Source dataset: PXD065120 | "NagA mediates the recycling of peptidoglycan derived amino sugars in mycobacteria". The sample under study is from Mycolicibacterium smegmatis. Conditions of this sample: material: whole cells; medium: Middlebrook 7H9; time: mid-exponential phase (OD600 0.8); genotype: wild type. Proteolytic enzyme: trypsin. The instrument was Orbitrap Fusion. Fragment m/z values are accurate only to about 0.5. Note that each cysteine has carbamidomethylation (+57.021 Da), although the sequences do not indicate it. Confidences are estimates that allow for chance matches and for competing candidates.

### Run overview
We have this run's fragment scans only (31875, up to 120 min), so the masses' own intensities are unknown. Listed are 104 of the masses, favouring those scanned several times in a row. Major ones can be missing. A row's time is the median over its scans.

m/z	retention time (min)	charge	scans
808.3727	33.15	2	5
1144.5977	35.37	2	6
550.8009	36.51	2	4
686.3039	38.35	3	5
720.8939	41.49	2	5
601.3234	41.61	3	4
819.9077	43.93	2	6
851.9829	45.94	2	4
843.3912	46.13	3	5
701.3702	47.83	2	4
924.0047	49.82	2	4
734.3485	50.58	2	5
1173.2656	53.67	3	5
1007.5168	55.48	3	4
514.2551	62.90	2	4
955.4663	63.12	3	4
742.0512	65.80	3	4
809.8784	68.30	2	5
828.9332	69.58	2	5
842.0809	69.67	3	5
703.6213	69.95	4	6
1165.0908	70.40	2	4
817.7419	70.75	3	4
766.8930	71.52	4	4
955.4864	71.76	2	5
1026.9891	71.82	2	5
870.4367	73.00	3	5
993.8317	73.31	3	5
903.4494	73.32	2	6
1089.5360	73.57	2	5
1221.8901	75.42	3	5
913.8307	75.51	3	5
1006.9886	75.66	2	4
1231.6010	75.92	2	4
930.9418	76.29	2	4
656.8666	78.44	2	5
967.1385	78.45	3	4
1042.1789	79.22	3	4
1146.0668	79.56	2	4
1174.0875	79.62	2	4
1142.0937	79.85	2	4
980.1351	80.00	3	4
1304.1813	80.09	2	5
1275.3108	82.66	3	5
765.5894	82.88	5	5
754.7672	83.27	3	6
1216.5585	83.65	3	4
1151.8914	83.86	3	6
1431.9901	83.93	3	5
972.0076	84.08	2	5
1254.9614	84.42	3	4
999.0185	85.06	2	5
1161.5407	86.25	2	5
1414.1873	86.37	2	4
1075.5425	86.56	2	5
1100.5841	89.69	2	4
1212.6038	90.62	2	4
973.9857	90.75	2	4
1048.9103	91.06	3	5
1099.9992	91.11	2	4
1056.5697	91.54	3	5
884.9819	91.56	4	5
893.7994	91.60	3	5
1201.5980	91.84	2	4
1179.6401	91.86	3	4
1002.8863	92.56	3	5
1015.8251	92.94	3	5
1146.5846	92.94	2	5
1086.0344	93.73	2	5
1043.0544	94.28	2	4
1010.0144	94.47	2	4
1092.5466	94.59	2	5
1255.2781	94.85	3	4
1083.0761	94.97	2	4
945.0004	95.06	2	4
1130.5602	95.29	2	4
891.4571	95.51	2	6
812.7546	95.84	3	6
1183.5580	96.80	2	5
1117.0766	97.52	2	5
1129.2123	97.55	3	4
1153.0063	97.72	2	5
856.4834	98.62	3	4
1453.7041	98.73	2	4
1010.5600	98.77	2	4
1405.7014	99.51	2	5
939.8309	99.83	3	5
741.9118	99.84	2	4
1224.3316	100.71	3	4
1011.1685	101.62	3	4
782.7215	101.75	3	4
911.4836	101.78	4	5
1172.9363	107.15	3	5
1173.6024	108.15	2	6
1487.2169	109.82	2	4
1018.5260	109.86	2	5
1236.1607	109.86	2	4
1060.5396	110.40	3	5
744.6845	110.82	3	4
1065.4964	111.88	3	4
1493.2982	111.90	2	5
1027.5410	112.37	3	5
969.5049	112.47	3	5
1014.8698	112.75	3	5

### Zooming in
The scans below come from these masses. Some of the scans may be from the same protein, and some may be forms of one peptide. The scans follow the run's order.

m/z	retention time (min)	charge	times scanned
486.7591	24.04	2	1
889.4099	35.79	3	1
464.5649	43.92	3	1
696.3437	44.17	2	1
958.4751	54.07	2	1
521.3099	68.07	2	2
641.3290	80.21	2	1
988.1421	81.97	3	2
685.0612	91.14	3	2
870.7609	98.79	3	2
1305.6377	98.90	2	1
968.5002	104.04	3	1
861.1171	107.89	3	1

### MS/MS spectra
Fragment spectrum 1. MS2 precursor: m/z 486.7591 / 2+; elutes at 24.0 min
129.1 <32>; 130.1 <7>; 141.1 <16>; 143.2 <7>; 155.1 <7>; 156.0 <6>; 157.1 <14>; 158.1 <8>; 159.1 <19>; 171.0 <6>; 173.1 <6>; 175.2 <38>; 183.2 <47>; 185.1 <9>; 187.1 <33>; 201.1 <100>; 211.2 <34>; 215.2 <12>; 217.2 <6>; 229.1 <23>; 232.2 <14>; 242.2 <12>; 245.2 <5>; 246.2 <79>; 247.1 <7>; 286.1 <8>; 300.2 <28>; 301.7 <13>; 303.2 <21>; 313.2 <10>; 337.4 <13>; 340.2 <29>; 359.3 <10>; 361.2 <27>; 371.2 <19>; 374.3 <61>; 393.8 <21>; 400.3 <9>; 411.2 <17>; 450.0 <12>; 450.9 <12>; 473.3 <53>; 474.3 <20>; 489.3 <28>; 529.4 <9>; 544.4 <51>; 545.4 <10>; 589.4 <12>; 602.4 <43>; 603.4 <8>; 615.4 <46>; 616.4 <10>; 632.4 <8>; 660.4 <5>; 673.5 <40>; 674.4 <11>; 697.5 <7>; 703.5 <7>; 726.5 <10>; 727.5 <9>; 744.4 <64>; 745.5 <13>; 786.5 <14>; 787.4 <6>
Match: EVEAAVAAGR
Match confidence: 0.99
Assignments: 157.1: y1-H2O; 175.2: y1; 201.1: a2; 211.2: b2-H2O; 215.2: y2-NH3; 229.1: b2; 232.2: y2; 303.2: y3; 340.2: b3-H2O; 374.3: y4; 411.2: b4-H2O; 473.3: y5; 474.3: y5 13C; 544.4: y6; 545.4: y6 13C; 615.4: y7; 616.4: y7 13C; 726.5: y8-H2O; 744.4: y8; 745.5: y8 13C

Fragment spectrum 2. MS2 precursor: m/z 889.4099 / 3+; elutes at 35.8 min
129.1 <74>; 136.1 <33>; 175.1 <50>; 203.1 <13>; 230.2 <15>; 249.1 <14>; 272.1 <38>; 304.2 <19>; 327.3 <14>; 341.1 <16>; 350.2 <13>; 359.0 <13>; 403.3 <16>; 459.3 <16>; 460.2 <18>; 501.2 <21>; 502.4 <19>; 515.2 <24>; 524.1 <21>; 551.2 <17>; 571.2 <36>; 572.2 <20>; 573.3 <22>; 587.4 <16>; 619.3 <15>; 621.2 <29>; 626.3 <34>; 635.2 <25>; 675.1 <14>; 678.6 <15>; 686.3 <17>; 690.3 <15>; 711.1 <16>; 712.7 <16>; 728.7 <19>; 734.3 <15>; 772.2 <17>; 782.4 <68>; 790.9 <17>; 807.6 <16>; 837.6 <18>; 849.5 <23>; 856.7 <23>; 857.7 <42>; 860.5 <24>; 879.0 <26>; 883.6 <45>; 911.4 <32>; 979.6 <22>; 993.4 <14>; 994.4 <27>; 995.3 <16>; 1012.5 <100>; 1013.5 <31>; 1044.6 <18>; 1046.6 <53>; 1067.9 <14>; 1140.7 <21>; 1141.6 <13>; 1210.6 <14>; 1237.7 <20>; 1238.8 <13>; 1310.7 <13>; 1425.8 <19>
Match: AGTERPFTGEYTDTKTEGVYQCR
Match confidence: 0.99
Assignments: 129.1: b2; 136.1: Y immonium; 175.1: y1; 230.2: b3; 459.3: b9(2+); 515.2: b5; 524.1: b10(2+); 626.3: y4; 782.4: y6; 860.5: b8; 883.6: precursor-H2O(3+); 911.4: y7; 994.4: y8-H2O; 995.3: y8-H2O 13C; 1012.5: y8; 1013.5: y8 13C; 1046.6: b10; 1140.7: y9; 1141.6: y9 13C; 1237.7: b22-H2O(2+); 1310.7: b12; 1425.8: b13

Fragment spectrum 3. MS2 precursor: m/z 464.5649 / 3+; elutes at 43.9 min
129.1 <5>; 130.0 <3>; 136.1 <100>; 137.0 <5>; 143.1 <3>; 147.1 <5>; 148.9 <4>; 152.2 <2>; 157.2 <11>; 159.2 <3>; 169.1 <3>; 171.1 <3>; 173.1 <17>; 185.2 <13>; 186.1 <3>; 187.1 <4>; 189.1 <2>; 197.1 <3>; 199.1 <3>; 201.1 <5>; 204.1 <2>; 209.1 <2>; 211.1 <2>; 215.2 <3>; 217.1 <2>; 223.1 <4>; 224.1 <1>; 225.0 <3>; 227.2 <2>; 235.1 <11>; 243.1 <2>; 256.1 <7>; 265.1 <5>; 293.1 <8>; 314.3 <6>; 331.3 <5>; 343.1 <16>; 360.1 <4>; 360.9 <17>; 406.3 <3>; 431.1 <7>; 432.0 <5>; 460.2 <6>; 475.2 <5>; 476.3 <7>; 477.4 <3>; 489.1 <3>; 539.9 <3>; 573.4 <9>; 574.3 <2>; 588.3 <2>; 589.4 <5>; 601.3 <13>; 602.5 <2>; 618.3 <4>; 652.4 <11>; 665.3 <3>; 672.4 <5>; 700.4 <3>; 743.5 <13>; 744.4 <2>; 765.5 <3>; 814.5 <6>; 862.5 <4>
Match: LSLTDDEWREK
Match confidence: 0.90
Assignments: 129.1: y1-H2O; 147.1: y1; 159.2: W immonium; 173.1: a2; 201.1: b2; 539.9: y8(2+); 601.3: y4-NH3; 618.3: y4; 862.5: y6

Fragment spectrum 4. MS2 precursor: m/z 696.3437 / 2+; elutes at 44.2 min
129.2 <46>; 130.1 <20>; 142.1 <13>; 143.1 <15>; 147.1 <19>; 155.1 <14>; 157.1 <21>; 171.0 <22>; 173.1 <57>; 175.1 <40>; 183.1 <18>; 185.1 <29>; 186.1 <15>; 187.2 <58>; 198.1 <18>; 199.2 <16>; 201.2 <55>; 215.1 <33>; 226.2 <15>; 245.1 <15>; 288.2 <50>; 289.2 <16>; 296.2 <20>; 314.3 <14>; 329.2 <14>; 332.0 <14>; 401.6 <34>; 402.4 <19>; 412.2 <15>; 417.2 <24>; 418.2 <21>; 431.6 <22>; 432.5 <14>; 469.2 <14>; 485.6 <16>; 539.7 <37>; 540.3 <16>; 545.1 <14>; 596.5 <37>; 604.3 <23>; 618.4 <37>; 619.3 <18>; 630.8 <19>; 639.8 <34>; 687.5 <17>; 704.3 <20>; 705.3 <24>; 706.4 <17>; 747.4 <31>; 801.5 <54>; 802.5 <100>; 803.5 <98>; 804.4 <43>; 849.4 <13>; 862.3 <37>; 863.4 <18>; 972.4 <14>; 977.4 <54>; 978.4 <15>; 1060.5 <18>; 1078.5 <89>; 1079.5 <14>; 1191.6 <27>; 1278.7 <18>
Same neutral mass as scan 3, at another charge and at about the same time. Recurring here: that scan's b2, y1, y4, y6 and y8(2+).
Match: LSLTDDEWREK
Match confidence: 0.99
Assignments: 129.2: y1-H2O; 147.1: y1; 173.1: a2; 183.1: b2-H2O; 201.2: b2; 296.2: b3-H2O; 314.3: b3; 539.7: y8(2+); 596.5: y9(2+); 618.4: y4; 619.3: y4 13C; 639.8: y10(2+); 687.5: precursor-H2O(2+); 747.4: y5; 862.3: y6; 863.4: y6 13C; 977.4: y7; 978.4: y7 13C; 1060.5: y8-H2O; 1078.5: y8; 1079.5: y8 13C; 1191.6: y9; 1278.7: y10

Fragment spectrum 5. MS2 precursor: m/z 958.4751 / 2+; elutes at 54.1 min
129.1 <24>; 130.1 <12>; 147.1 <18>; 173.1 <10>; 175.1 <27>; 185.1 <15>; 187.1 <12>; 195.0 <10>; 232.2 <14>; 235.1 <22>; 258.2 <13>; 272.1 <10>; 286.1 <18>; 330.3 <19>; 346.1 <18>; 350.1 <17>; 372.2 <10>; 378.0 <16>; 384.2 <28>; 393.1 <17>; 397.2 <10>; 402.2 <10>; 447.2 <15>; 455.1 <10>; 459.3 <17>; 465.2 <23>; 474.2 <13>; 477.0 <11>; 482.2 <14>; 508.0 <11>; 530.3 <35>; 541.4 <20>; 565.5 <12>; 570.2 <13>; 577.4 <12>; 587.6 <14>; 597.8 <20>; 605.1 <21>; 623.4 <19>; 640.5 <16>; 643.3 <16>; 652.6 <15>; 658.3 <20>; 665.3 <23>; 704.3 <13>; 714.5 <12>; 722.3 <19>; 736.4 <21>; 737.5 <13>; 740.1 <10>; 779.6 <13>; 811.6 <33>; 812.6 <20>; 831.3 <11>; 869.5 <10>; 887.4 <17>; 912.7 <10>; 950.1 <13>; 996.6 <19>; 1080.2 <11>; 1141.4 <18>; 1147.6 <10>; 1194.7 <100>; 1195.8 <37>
Match: ASSM[Oxidation]DDVPTGQPALALAQK
Match confidence: 0.99
Assignments: 129.1: y1-H2O; 147.1: y1; 258.2: y2-NH3; 346.1: y3; 393.1: b4; 459.3: y4; 530.3: y5; 597.8: y12(2+); 605.1: b6-H2O; 643.3: y6; 704.3: b7-H2O; 714.5: y7; 722.3: b7; 811.6: y8; 812.6: y8 13C; 996.6: y10; 1194.7: y12; 1195.8: y12 13C

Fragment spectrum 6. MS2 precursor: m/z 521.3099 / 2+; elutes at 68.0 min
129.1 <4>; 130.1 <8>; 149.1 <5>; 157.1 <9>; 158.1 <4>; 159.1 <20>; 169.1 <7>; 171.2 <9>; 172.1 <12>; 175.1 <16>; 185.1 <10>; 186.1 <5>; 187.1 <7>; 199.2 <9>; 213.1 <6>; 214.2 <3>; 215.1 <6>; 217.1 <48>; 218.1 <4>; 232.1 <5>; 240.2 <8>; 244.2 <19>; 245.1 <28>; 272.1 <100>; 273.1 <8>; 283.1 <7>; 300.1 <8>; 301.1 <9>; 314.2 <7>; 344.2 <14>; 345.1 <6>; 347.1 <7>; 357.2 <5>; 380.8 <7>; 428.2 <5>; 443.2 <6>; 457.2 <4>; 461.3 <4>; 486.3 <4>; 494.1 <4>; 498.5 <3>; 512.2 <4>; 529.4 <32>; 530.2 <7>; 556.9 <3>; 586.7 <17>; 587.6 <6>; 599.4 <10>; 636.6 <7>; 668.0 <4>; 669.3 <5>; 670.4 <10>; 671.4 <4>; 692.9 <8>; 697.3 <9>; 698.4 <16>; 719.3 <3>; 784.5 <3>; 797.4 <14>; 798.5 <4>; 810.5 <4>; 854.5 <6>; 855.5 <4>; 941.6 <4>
Match: MIVVLVDPR
Match confidence: 0.99
Assignments: 157.1: y1-H2O; 175.1: y1; 217.1: a2; 245.1: b2; 272.1: y2; 344.2: b3; 443.2: b4; 486.3: y4; 599.4: y5; 698.4: y6; 797.4: y7; 798.5: y7 13C

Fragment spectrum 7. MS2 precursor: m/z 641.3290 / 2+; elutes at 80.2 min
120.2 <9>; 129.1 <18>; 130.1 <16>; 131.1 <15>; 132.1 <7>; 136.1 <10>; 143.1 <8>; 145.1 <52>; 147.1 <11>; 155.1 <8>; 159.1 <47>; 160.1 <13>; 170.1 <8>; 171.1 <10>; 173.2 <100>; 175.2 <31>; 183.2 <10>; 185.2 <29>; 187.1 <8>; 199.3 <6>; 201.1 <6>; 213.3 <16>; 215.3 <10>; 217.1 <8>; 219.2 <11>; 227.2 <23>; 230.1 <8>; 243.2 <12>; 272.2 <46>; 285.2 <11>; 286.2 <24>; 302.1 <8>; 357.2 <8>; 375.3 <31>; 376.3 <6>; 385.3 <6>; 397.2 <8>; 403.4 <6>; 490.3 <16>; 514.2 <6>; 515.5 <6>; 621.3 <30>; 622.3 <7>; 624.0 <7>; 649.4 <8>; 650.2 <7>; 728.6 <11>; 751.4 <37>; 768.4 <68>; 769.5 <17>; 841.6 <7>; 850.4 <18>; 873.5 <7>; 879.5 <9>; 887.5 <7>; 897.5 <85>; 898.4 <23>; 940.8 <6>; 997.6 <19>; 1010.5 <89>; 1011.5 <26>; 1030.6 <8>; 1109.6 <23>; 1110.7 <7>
Match: TAVLEFMDTVR
Match confidence: 0.99
Assignments: 120.2: F immonium; 145.1: a2; 155.1: b2-H2O; 173.2: b2; 175.2: y1; 272.2: b3; 375.3: y3; 376.3: y3 13C; 385.3: b4; 490.3: y4; 514.2: b5; 621.3: y5; 622.3: y5 13C; 751.4: y6-NH3; 768.4: y6; 769.5: y6 13C; 879.5: a8 or y7-H2O; 897.5: y7; 898.4: y7 13C; 1010.5: y8; 1011.5: y8 13C; 1109.6: y9; 1110.7: y9 13C

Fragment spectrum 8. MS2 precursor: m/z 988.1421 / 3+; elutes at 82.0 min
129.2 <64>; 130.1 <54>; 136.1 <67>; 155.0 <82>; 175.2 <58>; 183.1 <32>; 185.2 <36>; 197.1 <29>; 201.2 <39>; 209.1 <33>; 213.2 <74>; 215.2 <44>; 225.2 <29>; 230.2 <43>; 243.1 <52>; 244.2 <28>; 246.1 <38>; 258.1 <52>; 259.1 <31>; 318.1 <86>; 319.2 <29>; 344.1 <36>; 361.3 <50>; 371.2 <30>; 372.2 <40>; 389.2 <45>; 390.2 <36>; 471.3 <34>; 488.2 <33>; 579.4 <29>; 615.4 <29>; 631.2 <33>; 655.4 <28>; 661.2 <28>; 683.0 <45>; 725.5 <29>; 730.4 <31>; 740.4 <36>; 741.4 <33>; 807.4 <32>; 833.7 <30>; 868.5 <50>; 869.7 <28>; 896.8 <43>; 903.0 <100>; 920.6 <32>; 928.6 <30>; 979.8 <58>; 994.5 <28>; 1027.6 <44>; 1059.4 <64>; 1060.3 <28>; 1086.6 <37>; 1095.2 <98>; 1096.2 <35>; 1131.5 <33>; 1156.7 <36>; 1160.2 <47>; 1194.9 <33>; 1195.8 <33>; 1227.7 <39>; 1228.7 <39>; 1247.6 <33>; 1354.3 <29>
Match: WAPGYAEAGAYNVTFHAEATDNPIAVAR
Match confidence: 0.99
Assignments: 136.1: Y immonium; 175.2: y1; 230.2: a2; 246.1: y2; 258.1: b2; 683.0: y13(2+); 730.4: y21(3+); 740.4: y7; 807.4: y15(2+); 868.5: b16(2+); 1027.6: y10; 1059.4: y20(2+); 1156.7: y11; 1194.9: y23(2+); 1227.7: y12

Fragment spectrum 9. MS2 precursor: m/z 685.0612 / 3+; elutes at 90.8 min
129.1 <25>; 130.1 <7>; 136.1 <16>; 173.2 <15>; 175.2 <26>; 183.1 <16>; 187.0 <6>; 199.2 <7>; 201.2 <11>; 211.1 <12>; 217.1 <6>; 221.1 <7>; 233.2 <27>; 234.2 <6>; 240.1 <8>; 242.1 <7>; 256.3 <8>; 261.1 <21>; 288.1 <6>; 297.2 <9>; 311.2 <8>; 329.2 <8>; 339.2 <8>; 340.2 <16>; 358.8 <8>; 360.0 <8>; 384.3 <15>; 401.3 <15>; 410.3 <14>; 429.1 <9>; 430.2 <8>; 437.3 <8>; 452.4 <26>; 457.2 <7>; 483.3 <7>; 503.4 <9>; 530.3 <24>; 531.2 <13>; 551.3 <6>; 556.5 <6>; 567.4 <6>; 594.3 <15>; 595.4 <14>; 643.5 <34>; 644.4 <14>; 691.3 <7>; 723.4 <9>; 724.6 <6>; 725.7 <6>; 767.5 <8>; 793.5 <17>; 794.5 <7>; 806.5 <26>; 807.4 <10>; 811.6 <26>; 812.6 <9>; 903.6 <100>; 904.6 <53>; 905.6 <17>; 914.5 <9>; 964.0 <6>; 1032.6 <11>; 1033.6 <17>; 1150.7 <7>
Match: AGLSVKPGTPLEPYLEILR
Match confidence: 0.99
Assignments: 129.1: b2; 136.1: Y immonium; 175.2: y1; 201.2: y3(2+); 242.1: b3; 288.1: y2; 311.2: b4-H2O; 329.2: b4; 384.3: y3-NH3; 401.3: y3; 410.3: b5-H2O; 452.4: y7(2+); 530.3: y4; 556.5: b6; 643.5: y5; 644.4: y5 13C; 793.5: b9-H2O; 806.5: y6; 807.4: y6 13C; 811.6: b9; 812.6: b9 13C; 903.6: y7; 904.6: y7 13C; 1032.6: y8; 1150.7: b12

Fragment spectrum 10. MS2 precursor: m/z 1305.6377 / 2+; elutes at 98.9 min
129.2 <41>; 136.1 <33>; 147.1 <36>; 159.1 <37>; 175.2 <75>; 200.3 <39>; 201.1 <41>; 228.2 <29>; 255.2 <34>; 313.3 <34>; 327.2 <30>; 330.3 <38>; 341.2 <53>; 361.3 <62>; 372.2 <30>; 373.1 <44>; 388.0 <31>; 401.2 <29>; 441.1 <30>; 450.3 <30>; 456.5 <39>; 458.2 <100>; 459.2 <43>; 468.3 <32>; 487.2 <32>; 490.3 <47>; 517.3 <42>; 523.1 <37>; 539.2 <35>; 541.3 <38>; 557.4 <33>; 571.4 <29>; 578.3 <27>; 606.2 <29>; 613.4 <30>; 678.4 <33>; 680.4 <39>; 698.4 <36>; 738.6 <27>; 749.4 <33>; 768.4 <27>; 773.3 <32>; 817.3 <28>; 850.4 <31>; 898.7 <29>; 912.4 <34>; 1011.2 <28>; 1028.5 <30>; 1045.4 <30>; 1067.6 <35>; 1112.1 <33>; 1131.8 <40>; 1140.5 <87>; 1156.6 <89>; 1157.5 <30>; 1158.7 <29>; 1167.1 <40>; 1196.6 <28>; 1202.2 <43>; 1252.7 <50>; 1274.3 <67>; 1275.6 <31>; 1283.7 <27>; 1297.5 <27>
Match: RGEDVPEELDVAPLGVISEDEWR
Match confidence: 0.90
Assignments: 129.2: a1; 159.1: W immonium; 175.2: y1; 361.3: y2; 458.2: b4; 490.3: y3; 557.4: b5; 912.4: b8; 1140.5: b10; 1283.7: y11-NH3; 1297.5: precursor-NH3(2+)

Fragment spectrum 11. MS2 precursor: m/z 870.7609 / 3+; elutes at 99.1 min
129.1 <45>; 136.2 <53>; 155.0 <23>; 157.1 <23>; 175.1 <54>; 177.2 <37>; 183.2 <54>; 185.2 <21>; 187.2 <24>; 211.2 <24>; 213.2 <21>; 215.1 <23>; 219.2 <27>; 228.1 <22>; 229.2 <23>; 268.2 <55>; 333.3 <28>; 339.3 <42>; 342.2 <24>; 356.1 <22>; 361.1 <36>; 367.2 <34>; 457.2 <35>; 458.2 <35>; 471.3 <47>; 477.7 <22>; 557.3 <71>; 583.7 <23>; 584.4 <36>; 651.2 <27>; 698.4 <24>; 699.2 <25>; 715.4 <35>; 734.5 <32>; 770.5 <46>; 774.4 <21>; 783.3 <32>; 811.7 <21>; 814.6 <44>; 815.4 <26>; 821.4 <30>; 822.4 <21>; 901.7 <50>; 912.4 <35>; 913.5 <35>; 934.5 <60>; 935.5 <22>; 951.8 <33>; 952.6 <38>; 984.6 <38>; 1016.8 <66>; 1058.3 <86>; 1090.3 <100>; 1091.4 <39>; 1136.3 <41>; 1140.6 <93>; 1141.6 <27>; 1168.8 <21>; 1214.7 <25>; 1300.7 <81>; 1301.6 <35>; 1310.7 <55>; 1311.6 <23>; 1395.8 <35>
Same neutral mass as scan 10, in a different charge state and at about the same time. The peaks in common include that scan's b5, b8, b10, y1 and y2.
Match: RGEDVPEELDVAPLGVISEDEWR
Match confidence: 0.99
Assignments: 129.1: a1; 157.1: y1-H2O; 175.1: y1; 361.1: y2; 457.2: b8(2+); 557.3: b5; 651.2: y11(2+); 734.5: y5; 783.3: b7; 821.4: y6; 912.4: b8; 934.5: y7; 935.5: y7 13C; 1140.6: b10; 1141.6: b10 13C; 1300.7: y11; 1301.6: y11 13C; 1310.7: b12; 1311.6: b12 13C

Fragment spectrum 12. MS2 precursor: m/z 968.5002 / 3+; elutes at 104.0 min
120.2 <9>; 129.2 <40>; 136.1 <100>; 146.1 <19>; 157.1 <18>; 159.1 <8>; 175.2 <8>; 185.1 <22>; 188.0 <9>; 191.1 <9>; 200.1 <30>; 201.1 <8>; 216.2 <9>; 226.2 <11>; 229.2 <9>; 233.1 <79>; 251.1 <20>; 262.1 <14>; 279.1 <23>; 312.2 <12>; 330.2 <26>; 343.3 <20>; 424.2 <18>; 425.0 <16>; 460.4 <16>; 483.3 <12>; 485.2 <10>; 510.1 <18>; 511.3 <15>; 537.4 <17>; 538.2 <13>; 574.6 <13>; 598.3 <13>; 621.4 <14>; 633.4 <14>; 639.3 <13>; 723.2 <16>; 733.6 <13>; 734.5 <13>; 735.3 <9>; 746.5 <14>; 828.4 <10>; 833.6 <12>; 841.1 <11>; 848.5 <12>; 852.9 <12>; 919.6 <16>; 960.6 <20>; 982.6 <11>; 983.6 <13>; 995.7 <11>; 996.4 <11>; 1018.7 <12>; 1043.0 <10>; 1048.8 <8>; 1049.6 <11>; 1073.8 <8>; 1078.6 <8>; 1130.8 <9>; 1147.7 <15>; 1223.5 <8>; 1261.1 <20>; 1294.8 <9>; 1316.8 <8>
Match: RPALVPVDAVEFLTGDVQYTEEMPVK
Match confidence: 0.90
Assignments: 120.2: F immonium; 129.2: a1 or y1-H2O; 136.1: Y immonium; 226.2: a2; 229.2: y2-NH3; 343.3: y3; 460.4: b9(2+); 510.1: b10(2+); 537.4: b5; 574.6: b11(2+); 733.6: b7; 833.6: y7; 841.1: b16(2+); 848.5: b8; 919.6: b9; 996.4: y8; 1018.7: b10; 1147.7: b11; 1223.5: y10; 1294.8: b12

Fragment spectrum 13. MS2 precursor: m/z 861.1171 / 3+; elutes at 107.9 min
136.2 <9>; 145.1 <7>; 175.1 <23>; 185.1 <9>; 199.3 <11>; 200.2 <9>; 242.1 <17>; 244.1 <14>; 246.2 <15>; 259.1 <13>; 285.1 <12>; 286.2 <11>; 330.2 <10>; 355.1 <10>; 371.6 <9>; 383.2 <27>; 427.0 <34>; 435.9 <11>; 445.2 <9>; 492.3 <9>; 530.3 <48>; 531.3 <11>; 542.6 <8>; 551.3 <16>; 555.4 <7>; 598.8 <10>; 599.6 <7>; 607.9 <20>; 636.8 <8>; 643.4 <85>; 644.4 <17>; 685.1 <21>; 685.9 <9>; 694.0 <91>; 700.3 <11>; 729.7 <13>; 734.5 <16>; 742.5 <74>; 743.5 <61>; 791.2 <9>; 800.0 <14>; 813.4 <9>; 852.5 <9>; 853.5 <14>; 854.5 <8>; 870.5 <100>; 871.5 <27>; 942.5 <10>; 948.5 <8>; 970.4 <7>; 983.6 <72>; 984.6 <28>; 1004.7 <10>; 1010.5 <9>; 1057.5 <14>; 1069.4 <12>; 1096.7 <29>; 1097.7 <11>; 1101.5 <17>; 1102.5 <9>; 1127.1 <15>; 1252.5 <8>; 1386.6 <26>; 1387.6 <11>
Match: SGNADELREELGDVLLQVLFHAR
Match confidence: 0.99
Assignments: 145.1: b2; 175.1: y1; 242.1: b3-NH3; 246.2: y2; 259.1: b3; 330.2: b4; 383.2: y3; 435.9: y7(2+); 445.2: b5; 492.3: y8(2+); 530.3: y4; 531.3: y4 13C; 551.3: b10(2+); 598.8: b11-H2O(2+) or y10(2+); 607.9: b11(2+); 636.8: b12(2+); 643.4: y5; 644.4: y5 13C; 694.0: b13(2+); 734.5: b14-H2O(2+); 742.5: y6; 800.0: b15(2+); 813.4: y21(3+); 852.5: y7-H2O; 853.5: y7-NH3; 854.5: y7-NH3 13C; 870.5: y7; 871.5: y7 13C; 948.5: y16(2+); 970.4: b18(2+); 983.6: y8; 984.6: y8 13C; 1004.7: y17(2+); 1069.4: y18(2+); 1096.7: y9; 1097.7: y9 13C; 1101.5: b10; 1102.5: b10 13C; 1386.6: b13; 1387.6: b13 13C

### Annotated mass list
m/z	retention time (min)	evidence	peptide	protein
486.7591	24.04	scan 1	EVEAAVAAGR	mazG
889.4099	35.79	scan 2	AGTERPFTGEYTDTKTEGVYQCR	peptide-methionine (R)-S-oxide reductase (I7FK99)
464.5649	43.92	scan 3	LSLTDDEWREK	peptide-methionine (R)-S-oxide reductase (I7FK99)
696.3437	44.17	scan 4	LSLTDDEWREK	peptide-methionine (R)-S-oxide reductase (I7FK99)
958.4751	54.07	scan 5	ASSM[Oxidation]DDVPTGQPALALAQK	mazG
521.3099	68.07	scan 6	MIVVLVDPR	mazG
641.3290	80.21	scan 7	TAVLEFMDTVR	mazG
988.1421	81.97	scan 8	WAPGYAEAGAYNVTFHAEATDNPIAVAR	rpe
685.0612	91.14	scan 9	AGLSVKPGTPLEPYLEILR	rpe
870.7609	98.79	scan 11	RGEDVPEELDVAPLGVISEDEWR	mazG
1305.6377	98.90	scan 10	RGEDVPEELDVAPLGVISEDEWR	mazG
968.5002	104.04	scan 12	RPALVPVDAVEFLTGDVQYTEEMPVK	mazG
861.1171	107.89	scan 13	SGNADELREELGDVLLQVLFHAR	mazG

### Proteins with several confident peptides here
- Scans 1, 5, 6, 7, 10, 11, 12 and 13: 7 peptides of Nucleoside triphosphate pyrophosphohydrolase (mazG, A0R3C4). These scans cover residues 1-35, 129-151, 210-228 and 264-307 of its 324 residues.
- Scans 2, 3 and 4: 2 peptides of peptide-methionine (R)-S-oxide reductase (MSMEI_2715, I7FK99). These scans cover residues 8-18 and 30-52 of its 137 residues.
- Scans 8 and 9: 2 peptides of Ribulose-phosphate 3-epimerase (rpe, A0QWU4). These scans cover residues 74-101 and 110-128 of its 225 residues.